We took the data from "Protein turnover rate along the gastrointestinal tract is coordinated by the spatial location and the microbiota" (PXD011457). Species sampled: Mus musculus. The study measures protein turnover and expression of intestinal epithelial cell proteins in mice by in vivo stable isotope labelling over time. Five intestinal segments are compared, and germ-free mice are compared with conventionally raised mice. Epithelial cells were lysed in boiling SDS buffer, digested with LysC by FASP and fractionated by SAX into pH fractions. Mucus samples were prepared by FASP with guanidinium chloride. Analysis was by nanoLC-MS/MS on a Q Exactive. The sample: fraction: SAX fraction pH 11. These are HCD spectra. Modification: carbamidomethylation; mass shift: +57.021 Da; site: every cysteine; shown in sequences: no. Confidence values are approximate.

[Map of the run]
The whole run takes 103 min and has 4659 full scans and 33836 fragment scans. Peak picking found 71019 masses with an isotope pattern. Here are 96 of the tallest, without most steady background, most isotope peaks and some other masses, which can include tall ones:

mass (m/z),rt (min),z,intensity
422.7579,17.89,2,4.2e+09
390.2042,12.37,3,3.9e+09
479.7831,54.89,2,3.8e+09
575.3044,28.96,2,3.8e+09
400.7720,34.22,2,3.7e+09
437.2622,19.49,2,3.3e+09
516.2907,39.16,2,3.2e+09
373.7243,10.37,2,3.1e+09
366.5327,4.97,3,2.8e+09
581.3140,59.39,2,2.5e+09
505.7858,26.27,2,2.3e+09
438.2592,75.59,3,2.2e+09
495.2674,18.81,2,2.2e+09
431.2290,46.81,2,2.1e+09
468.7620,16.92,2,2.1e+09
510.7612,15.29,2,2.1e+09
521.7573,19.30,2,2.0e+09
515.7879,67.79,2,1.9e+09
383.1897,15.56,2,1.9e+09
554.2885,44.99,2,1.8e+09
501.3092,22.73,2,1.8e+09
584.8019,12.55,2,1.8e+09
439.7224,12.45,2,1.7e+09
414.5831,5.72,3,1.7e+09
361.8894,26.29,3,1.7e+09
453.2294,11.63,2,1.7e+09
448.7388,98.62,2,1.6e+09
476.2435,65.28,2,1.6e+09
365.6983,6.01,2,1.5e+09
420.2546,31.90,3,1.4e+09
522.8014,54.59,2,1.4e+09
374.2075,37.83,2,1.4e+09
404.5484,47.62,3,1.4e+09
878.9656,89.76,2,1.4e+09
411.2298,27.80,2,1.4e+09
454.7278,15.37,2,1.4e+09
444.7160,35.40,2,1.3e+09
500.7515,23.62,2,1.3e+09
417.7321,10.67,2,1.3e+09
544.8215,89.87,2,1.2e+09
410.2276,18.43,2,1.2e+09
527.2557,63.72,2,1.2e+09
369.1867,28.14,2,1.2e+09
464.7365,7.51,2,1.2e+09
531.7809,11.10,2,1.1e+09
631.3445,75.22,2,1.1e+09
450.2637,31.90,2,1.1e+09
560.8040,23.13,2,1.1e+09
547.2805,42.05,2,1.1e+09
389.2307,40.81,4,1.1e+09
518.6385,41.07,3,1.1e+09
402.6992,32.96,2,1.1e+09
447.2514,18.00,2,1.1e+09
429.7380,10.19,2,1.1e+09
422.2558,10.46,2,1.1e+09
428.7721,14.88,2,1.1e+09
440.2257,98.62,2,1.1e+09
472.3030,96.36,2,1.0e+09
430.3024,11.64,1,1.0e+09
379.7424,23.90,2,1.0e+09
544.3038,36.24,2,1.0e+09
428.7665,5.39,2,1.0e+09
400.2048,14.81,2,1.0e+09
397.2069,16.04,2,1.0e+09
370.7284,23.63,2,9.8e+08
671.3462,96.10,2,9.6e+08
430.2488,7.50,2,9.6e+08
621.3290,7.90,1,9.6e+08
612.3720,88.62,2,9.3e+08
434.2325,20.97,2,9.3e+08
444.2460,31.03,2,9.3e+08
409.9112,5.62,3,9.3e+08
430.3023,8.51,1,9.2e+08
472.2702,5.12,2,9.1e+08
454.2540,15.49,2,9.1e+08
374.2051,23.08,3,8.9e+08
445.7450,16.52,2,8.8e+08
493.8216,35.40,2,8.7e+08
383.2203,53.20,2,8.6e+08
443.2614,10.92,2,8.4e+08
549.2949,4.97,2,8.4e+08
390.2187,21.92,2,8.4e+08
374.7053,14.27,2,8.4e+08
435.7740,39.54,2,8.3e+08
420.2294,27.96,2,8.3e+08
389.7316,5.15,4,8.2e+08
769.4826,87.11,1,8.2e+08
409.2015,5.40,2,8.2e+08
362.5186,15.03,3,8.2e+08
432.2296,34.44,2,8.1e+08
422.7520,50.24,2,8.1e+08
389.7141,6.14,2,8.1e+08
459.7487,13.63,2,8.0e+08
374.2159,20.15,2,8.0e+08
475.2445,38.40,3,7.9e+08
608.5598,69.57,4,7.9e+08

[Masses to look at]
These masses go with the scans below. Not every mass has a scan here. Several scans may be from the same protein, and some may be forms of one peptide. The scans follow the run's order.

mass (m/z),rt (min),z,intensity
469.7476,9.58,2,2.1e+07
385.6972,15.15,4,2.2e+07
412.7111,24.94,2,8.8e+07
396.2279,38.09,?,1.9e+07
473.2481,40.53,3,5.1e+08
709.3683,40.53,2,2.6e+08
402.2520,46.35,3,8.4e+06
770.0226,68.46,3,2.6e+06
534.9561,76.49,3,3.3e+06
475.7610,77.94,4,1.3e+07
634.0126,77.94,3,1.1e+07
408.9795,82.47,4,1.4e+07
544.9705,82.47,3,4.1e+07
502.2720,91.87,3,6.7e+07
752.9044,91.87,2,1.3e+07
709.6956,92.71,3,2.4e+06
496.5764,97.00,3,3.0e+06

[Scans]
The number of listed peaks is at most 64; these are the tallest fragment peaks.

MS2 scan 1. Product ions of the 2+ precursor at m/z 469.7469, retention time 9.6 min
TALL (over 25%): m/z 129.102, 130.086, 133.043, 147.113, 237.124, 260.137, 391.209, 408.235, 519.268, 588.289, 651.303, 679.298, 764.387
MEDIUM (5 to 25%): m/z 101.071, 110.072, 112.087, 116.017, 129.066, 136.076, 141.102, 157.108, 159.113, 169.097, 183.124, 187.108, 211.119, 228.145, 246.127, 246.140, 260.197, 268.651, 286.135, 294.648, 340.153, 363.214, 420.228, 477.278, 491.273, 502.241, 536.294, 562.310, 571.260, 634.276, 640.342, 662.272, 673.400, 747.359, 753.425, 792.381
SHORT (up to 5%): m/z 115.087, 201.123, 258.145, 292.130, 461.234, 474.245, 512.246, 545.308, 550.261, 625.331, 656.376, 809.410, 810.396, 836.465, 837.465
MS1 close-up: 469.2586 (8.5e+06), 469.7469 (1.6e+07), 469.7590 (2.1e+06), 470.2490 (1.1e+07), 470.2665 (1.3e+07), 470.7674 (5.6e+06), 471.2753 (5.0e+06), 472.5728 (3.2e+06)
Peak labels: 147.11 is y1 | 260.20 is y2 | 420.23 is y3 | 228.15 is b2 | 391.21 is b3 | 519.27 is b4 | 260.14 is b4++ | 679.30 is b5 | 340.15 is b5++ | 792.38 is b6 | 129.10 is y1-H2O | 130.09 is y1-NH3 | 211.12 is b2-NH3 | 502.24 is b4-NH3 | 662.27 is b5-NH3 | 363.21 is a3 | 491.27 is a4 | 651.30 is a5 | 764.39 is a6 | 461.23 is precursor-NH3++ | 292.13 is int. YQ | 101.07 is imm(Q) | 112.09 is imm(R-NH3) | 133.04 is imm(C(cam)) | 136.08 is imm(Y)
Leading candidate: RAYQCIK [0.99]

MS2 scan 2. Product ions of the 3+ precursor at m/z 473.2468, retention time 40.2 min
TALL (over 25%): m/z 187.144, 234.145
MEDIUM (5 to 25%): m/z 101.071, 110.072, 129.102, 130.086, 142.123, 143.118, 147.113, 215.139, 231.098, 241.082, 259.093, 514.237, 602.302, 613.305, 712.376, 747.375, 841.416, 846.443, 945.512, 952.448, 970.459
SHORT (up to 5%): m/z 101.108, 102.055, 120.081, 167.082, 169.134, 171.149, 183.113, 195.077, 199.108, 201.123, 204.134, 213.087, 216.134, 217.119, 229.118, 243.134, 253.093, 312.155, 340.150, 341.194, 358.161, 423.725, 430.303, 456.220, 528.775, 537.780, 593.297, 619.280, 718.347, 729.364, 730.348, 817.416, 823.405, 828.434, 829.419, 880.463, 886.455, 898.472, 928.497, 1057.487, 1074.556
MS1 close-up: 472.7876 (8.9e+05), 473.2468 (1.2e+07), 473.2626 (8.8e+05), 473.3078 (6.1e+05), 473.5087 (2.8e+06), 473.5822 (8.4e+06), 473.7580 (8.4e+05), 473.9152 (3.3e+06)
Peak labels: 147.11 is y1 | 234.15 is y2 | 747.38 is y7 | 846.44 is y8 | 423.73 is y8++ | 945.51 is y9 | 1074.56 is y10 | 537.78 is y10++ | 602.30 is y11++ | 215.14 is b2 | 129.10 is y1-H2O | 130.09 is y1-NH3 | 216.13 is y2-H2O | 217.12 is y2-NH3 | 729.36 is y7-H2O | 730.35 is y7-NH3 | 828.43 is y8-H2O | 829.42 is y8-NH3 | 528.78 is y10-H2O++ | 593.30 is y11-H2O++ | 187.14 is a2 | 201.12 is int. EV-CO | 229.12 is int. EV | 231.10 is int. EE-CO | 241.08 is int. EE-H2O | 243.13 is int. IE | 259.09 is int. EE | 340.15 is int. EEV-H2O | 358.16 is int. EEV | 101.11 is imm(K) | 102.06 is imm(E)
Leading candidate: TIEEVVGRANDSK [0.99]

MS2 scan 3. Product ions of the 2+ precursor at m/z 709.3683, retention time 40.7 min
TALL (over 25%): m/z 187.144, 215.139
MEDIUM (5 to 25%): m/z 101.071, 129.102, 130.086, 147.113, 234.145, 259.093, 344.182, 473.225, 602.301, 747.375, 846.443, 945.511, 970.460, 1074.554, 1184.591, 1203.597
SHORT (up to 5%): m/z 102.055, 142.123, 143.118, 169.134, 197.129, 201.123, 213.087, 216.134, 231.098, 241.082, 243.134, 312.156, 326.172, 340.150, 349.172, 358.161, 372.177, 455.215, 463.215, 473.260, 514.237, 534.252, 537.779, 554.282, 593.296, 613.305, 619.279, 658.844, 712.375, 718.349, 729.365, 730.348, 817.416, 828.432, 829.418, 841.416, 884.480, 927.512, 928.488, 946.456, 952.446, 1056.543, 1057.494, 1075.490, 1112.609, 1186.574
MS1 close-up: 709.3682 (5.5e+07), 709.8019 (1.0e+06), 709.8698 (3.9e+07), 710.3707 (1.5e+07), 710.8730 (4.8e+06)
Same neutral mass as scan 2, at another charge. Shared peaks include that scan's y1, y2, y7, y8, y9, y10, y10++ and y11++.
Peak labels: 147.11 is y1 | 234.15 is y2 | 349.17 is y3 | 463.22 is y4 | 534.25 is y5 | 747.38 is y7 | 846.44 is y8 | 945.51 is y9 | 473.26 is y9++ | 1074.55 is y10 | 537.78 is y10++ | 1203.60 is y11 | 602.30 is y11++ | 658.84 is y12++ | 215.14 is b2 | 344.18 is b3 | 473.23 is b4 | 884.48 is b8 | 1184.59 is b11 | 129.10 is y1-H2O | 130.09 is y1-NH3 | 216.13 is y2-H2O | 729.37 is y7-H2O | 730.35 is y7-NH3 | 828.43 is y8-H2O | 829.42 is y8-NH3 | 928.49 is y9-NH3 | 1056.54 is y10-H2O | 1186.57 is y11-NH3 | 593.30 is y11-H2O++ | 197.13 is b2-H2O | 326.17 is b3-H2O | 455.22 is b4-H2O | 554.28 is b5-H2O | 187.14 is a2 | 231.10 is int. EE-CO | 241.08 is int. EE-H2O | 243.13 is int. IE | 259.09 is int. EE | 340.15 is int. EEV-H2O | 358.16 is int. EEV | 372.18 is int. IEE | 102.06 is imm(E)
Leading candidate: TIEEVVGRANDSK [0.99]

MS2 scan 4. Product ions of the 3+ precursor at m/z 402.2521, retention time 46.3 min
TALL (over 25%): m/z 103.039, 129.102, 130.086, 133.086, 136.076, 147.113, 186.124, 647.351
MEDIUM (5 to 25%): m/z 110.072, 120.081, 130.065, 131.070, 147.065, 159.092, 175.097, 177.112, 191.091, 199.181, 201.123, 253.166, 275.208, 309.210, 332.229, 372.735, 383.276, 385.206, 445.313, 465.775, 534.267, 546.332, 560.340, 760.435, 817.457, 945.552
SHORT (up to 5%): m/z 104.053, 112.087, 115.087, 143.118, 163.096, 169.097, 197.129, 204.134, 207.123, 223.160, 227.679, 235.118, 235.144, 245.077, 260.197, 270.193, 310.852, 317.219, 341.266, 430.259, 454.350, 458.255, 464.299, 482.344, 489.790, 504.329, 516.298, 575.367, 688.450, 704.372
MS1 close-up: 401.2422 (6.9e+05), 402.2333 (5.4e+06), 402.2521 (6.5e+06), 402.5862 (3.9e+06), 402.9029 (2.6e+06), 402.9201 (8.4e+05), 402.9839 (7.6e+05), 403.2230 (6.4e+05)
Peak labels: 147.11 is y1 | 275.21 is y2 | 332.23 is y3 | 445.31 is y4 | 223.16 is y4++ | 560.34 is y5 | 489.79 is y8++ | 546.33 is y9++ | 383.28 is b3 | 482.34 is b4 | 760.44 is b6 | 465.78 is b8++ | 129.10 is y1-H2O | 130.09 is y1-NH3 | 199.18 is a2 | 454.35 is a4 | 534.27 is int. RVYD | 112.09 is imm(R-NH3) | 136.08 is imm(Y)
Leading candidate: LLRVYDLGKK [0.99]

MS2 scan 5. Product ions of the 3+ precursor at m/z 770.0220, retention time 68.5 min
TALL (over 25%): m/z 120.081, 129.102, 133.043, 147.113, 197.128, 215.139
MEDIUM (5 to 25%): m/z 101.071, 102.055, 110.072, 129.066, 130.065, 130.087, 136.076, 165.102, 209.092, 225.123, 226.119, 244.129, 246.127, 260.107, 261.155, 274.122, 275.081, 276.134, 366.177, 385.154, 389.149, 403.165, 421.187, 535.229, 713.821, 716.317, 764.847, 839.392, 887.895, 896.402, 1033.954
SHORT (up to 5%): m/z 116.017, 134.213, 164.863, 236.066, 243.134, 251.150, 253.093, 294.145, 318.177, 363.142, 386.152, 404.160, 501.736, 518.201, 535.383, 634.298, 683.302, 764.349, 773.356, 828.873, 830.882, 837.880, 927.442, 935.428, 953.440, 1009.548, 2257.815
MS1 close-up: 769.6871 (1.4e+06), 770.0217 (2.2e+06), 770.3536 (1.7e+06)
Peak labels: 147.11 is y1 | 261.16 is y2 | 421.19 is y3 | 535.23 is y4 | 634.30 is y5 | 713.82 is y11++ | 896.40 is y14++ | 243.13 is b2 | 403.17 is b3 | 773.36 is b12++ | 129.10 is y1-H2O | 130.09 is y1-NH3 | 244.13 is y2-NH3 | 404.16 is y3-NH3 | 518.20 is y4-NH3 | 887.90 is y14-NH3++ | 225.12 is b2-H2O | 385.15 is b3-H2O | 764.35 is b12-H2O++ | 828.87 is b13-NH3++ | 935.43 is b15-NH3++ | 102.06 is a1 | 215.14 is a2 | 246.13 is int. IC-CO | 251.15 is int. HL | 253.09 is int. DH | 274.12 is int. IC | 275.08 is int. NC | 366.18 is int. LDH | 389.15 is int. CLD | 101.07 is imm(Q) | 110.07 is imm(H) | 133.04 is imm(C(cam)) | 136.08 is imm(Y) | 764.85 is b12-H2O++ isotope
Leading candidate: EICLDHLYRGCQQVNCNK isolated at M+1 [0.99]

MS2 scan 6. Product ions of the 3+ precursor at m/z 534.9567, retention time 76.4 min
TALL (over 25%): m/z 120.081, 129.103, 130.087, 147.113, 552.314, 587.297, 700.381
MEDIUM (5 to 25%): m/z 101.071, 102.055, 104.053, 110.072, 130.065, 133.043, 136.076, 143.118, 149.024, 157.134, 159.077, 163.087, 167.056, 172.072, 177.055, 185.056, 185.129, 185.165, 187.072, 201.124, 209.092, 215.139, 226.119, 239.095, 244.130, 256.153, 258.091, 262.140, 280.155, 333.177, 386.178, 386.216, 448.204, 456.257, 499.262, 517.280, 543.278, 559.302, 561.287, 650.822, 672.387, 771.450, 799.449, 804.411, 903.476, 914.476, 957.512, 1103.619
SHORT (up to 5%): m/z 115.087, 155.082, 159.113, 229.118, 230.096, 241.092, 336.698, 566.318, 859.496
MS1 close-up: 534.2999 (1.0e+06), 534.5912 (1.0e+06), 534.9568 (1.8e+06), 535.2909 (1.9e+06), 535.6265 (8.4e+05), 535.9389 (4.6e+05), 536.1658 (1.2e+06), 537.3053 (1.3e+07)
Peak labels: 147.11 is y1 | 262.14 is y2 | 333.18 is y3 | 448.20 is y4 | 561.29 is y5 | 804.41 is y7 | 903.48 is y8 | 456.26 is b4 | 587.30 is b5 | 700.38 is b6 | 799.45 is b7 | 914.48 is b8 | 129.10 is y1-H2O | 130.09 is y1-NH3 | 244.13 is y2-H2O | 543.28 is y5-H2O | 102.06 is a1 | 559.30 is a5 | 672.39 is a6 | 771.45 is a7 | 159.08 is int. DA-CO | 187.07 is int. DA | 201.12 is int. ID-CO | 229.12 is int. ID | 104.05 is imm(M)
Leading candidate: ERLGMIVDKIDADK [0.99]

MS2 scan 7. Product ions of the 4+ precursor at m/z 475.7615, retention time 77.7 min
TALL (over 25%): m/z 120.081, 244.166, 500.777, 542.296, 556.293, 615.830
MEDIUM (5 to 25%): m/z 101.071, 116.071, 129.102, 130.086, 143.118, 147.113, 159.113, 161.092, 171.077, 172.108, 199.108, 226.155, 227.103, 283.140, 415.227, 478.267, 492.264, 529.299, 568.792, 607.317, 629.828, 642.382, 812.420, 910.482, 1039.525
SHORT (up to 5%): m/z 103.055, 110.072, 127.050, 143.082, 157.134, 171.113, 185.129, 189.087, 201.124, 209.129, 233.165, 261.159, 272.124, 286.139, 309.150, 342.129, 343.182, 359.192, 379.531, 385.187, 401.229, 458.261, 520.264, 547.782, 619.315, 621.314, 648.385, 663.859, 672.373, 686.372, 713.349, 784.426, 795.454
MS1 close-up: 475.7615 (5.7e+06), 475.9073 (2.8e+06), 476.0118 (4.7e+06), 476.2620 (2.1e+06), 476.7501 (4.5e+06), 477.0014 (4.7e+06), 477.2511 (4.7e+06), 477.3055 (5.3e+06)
Peak labels: 147.11 is y1 | 244.17 is y2 | 359.19 is y3 | 458.26 is y4 | 529.30 is y5 | 642.38 is y6 | 309.15 is b5++ | 415.23 is b7++ | 492.26 is b9++ | 556.29 is b10++ | 629.83 is b11++ | 686.37 is b12++ | 129.10 is y1-H2O | 130.09 is y1-NH3 | 226.16 is y2-H2O | 127.05 is b2-H2O | 713.35 is b6-NH3 | 812.42 is b7-NH3 | 547.78 is b10-NH3++ | 621.31 is b11-NH3++ | 143.12 is int. AV-CO | 157.13 is int. LA-CO | 171.11 is int. AV | 185.13 is int. LA | 233.17 is int. FL-CO | 261.16 is int. FL | 283.14 is int. PGQ | 286.14 is int. AVD | 101.07 is imm(Q) | 120.08 is imm(F)
Leading candidate: SGCRRIVPGQFLAVDPK [0.99]
Probable second peptide in the scan: TSTPEDFIRMTK, charge 3, m/z 475.91; its peaks: 189.09 is b2 | 648.39 is y5 | 795.45 is y6 | 910.48 is y7 | 1039.53 is y8

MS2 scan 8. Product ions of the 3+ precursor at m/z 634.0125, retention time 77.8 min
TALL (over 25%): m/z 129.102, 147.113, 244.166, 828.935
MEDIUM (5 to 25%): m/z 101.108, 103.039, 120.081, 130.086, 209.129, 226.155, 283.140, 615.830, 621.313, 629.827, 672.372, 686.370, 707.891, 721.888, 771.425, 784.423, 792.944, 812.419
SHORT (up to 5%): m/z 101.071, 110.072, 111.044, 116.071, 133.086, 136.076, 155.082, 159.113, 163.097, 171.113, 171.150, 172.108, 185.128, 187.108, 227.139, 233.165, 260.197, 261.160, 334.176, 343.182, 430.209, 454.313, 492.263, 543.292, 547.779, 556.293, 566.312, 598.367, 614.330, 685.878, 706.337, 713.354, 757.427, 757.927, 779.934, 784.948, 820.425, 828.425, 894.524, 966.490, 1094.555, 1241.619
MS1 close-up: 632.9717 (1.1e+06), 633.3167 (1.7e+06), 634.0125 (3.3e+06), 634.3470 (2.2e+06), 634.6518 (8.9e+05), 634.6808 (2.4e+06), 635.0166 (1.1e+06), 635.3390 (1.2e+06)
Same neutral mass as scan 7, in a different charge state and at about the same time. Shared peaks include scan 7's b9++, b10++, b11++, b12++, y1 and y2.
Peak labels: 147.11 is y1 | 244.17 is y2 | 492.26 is b9++ | 556.29 is b10++ | 629.83 is b11++ | 686.37 is b12++ | 721.89 is b13++ | 771.43 is b14++ | 828.94 is b15++ | 129.10 is y1-H2O | 130.09 is y1-NH3 | 226.16 is y2-H2O | 227.14 is y2-NH3 | 713.35 is b6-NH3 | 812.42 is b7-NH3 | 966.49 is b9-NH3 | 1094.56 is b10-NH3 | 547.78 is b10-NH3++ | 1241.62 is b11-NH3 | 621.31 is b11-NH3++ | 820.43 is b15-NH3++ | 155.08 is int. PG | 171.11 is int. AV | 185.13 is int. LA | 233.17 is int. FL-CO | 261.16 is int. FL | 283.14 is int. PGQ | 430.21 is int. PGQF | 543.29 is int. PGQFL | 614.33 is int. PGQFLA | 101.07 is imm(Q) | 101.11 is imm(K) | 120.08 is imm(F)
Leading candidate: SGCRRIVPGQFLAVDPK [0.99]

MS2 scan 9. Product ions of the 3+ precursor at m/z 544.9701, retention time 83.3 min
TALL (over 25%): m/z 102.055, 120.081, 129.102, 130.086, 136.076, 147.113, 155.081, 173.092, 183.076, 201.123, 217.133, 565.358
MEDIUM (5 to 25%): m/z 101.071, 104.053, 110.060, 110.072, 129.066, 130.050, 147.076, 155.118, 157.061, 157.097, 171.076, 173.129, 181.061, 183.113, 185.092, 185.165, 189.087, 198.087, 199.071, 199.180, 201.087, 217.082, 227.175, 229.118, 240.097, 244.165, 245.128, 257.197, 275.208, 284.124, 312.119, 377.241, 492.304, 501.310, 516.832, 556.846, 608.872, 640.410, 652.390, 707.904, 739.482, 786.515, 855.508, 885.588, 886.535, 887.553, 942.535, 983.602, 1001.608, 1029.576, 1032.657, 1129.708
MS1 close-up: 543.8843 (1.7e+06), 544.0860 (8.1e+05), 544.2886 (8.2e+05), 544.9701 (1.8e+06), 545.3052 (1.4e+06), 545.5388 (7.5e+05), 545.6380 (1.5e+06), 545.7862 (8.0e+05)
Peak labels: 147.11 is y1 | 275.21 is y2 | 786.52 is y6 | 885.59 is y7 | 1032.66 is y8 | 516.83 is y8++ | 1129.71 is y9 | 565.36 is y9++ | 608.87 is y10++ | 652.39 is y11++ | 201.09 is b2 | 129.10 is y1-H2O | 130.09 is y1-NH3 | 257.20 is y2-H2O | 556.85 is y9-NH3++ | 707.90 is y12-H2O++ | 183.08 is b2-H2O | 312.12 is b3-H2O | 102.06 is a1 | 173.09 is a2 | 157.10 is int. SP-CO | 185.09 is int. SP | 189.09 is int. ES-CO | 199.07 is int. ES-H2O | 199.18 is int. LL-CO | 201.12 is int. VE-CO | 217.08 is int. ES | 217.13 is int. PF-CO | 227.18 is int. LL | 229.12 is int. VE | 245.13 is int. PF | 120.08 is imm(F)
Leading candidate: EAESSPFVERLLKK [0.99]

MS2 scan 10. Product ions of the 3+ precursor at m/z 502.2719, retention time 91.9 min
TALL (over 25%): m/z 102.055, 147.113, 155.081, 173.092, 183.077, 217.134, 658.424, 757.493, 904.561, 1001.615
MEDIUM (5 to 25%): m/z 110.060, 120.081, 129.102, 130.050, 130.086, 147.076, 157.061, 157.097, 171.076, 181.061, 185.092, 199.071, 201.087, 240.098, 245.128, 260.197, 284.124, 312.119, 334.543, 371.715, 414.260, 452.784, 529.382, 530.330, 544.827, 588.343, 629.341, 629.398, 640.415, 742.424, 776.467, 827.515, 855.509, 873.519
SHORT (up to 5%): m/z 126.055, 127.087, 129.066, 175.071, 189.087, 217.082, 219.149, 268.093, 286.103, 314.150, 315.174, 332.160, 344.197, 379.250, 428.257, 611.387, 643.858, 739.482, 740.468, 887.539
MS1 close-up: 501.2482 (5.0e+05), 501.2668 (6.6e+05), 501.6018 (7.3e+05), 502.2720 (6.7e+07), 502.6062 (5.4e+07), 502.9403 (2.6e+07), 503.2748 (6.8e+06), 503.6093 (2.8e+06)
Compared with scan 9, this peptide measures about 128.09 Da lighter. Recurring here: that scan's b2 and y1. Moved by the same mass, divided by the ion's charge: scan 9's y6 to 658.42 (y5 here), y7 to 757.49 (y6 here), y8 to 904.56 (y7 here), y8++ to 452.78 (y7++ here), y9 to 1001.62 (y8 here).
Peak labels: 147.11 is y1 | 260.20 is y2 | 529.38 is y4 | 658.42 is y5 | 757.49 is y6 | 379.25 is y6++ | 904.56 is y7 | 452.78 is y7++ | 1001.62 is y8 | 544.83 is y9++ | 588.34 is y10++ | 201.09 is b2 | 129.10 is y1-H2O | 130.09 is y1-NH3 | 640.42 is y5-H2O | 739.48 is y6-H2O | 740.47 is y6-NH3 | 887.54 is y7-NH3 | 643.86 is y11-H2O++ | 183.08 is b2-H2O | 312.12 is b3-H2O | 102.06 is a1 | 173.09 is a2 | 147.08 is int. SS-CO | 157.06 is int. SS-H2O | 157.10 is int. SP-CO | 175.07 is int. SS | 185.09 is int. SP | 189.09 is int. ES-CO | 199.07 is int. ES-H2O | 217.08 is int. ES | 217.13 is int. PF-CO | 245.13 is int. PF | 314.15 is int. SPF-H2O | 332.16 is int. SPF | 344.20 is int. PFV | 629.34 is int. PFVER | 742.42 is int. PFVERL | 120.08 is imm(F)
Leading candidate: EAESSPFVERLLK [0.99]

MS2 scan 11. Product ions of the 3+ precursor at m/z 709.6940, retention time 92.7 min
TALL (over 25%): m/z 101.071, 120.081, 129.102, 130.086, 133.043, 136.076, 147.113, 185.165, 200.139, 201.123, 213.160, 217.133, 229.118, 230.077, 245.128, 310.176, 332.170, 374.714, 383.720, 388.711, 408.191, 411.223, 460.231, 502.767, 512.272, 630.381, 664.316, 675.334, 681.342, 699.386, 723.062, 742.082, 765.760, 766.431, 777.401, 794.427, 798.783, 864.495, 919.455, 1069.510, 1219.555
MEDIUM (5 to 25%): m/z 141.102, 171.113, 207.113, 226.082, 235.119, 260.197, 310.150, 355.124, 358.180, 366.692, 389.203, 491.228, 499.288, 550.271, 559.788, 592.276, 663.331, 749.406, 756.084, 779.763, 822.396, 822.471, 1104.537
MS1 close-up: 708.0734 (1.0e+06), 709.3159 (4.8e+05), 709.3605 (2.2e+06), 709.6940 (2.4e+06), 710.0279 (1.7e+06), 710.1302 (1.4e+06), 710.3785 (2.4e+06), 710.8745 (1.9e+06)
Peak labels: 147.11 is y1 | 310.18 is y2 | 411.22 is y3 | 512.27 is y4 | 675.33 is y5 | 822.40 is y6 | 919.46 is y7 | 460.23 is y7++ | 1104.54 is y10 | 1219.56 is y11 | 681.34 is b6 | 794.43 is b7 | 129.10 is y1-H2O | 130.09 is y1-NH3 | 550.27 is b5-NH3 | 663.33 is b6-H2O | 664.32 is b6-NH3 | 332.17 is b6-H2O++ | 777.40 is b7-NH3 | 388.71 is b7-H2O++ | 389.20 is b7-NH3++ | 502.77 is b9-H2O++ | 559.79 is b11-H2O++ | 101.07 is a1 | 766.43 is a7 | 201.12 is int. LD-CO | 217.13 is int. PF-CO | 229.12 is int. LD | 230.08 is int. DGG | 245.13 is int. PF | 408.19 is int. PFY | 120.08 is imm(F) | 136.08 is imm(Y)
Leading candidate: QPRGQNILDGGAPFYTTYK isolated at M+1 [0.99]

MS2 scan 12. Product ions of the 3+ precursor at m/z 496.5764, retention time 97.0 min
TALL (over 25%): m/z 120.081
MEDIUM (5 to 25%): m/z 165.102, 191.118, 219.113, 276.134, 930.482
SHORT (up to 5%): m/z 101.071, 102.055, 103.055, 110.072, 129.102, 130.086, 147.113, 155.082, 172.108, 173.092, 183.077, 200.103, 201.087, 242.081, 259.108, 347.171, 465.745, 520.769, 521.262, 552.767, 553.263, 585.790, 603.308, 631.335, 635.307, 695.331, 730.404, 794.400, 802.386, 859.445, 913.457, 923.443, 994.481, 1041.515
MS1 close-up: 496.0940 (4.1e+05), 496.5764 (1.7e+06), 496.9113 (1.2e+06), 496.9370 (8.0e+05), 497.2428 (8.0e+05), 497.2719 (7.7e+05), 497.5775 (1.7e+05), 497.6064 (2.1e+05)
Peak labels: 147.11 is y1 | 695.33 is y5 | 794.40 is y6 | 923.44 is y7 | 994.48 is y8 | 635.31 is y10++ | 219.11 is b2 | 129.10 is y1-H2O | 130.09 is y1-NH3 | 631.34 is y5-CH4SO | 730.40 is y6-CH4SO | 859.45 is y7-CH4SO | 930.48 is y8-CH4SO | 552.77 is y9-H2O++ | 553.26 is y9-NH3++ | 603.31 is y10-CH4SO++ | 191.12 is a2 | 172.11 is int. QA-CO | 173.09 is int. AE-CO | 183.08 is int. AE-H2O | 200.10 is int. QA | 201.09 is int. AE | 276.13 is int. FQ | 347.17 is int. AFQ | 101.07 is imm(Q) | 102.06 is imm(E) | 120.08 is imm(F)
Leading candidate: FAFQAEVNRMM[Oxidation]K [0.55]; alternatively FAFQAEVNRM[Oxidation]MK [0.40]

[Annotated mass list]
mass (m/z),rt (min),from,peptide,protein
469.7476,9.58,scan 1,RAYQCIK,Usp9x (or a close relative)
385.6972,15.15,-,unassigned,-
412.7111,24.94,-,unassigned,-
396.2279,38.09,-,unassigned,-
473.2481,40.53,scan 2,TIEEVVGRANDSK,Aldh2
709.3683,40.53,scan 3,TIEEVVGRANDSK,Aldh2
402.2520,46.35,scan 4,LLRVYDLGKK,Sf3b3
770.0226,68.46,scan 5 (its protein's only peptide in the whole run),EICLDHLYRGCQQVNCNK isolated at M+1,Zc3hav1 (rests on one peptide)
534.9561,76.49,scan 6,ERLGMIVDKIDADK,a variant or close relative of Calu
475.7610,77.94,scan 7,SGCRRIVPGQFLAVDPK,Sf3b3
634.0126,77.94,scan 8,SGCRRIVPGQFLAVDPK,Sf3b3
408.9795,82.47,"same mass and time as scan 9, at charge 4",EAESSPFVERLLKK,Hsp90b1
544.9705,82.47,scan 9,EAESSPFVERLLKK,Hsp90b1
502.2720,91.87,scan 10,EAESSPFVERLLK,Hsp90b1
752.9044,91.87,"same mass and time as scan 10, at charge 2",EAESSPFVERLLK,Hsp90b1
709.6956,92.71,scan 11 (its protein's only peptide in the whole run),QPRGQNILDGGAPFYTTYK isolated at M+1,Amacr (rests on one peptide)
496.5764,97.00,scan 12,FAFQAEVNRMM[Oxidation]K (site uncertain),Hsp90b1

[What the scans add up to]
- Scans 4, 7 and 8: 2 peptides of Splicing factor 3B subunit 3 (Sf3b3, Q921M3). These scans cover residues 110-126 and 966-975 of its 1217 residues.
- Scans 9, 10 and 12: 3 peptides of Endoplasmin (Hsp90b1, P08113). These scans cover residues 76-87 and 548-561 of its 802 residues.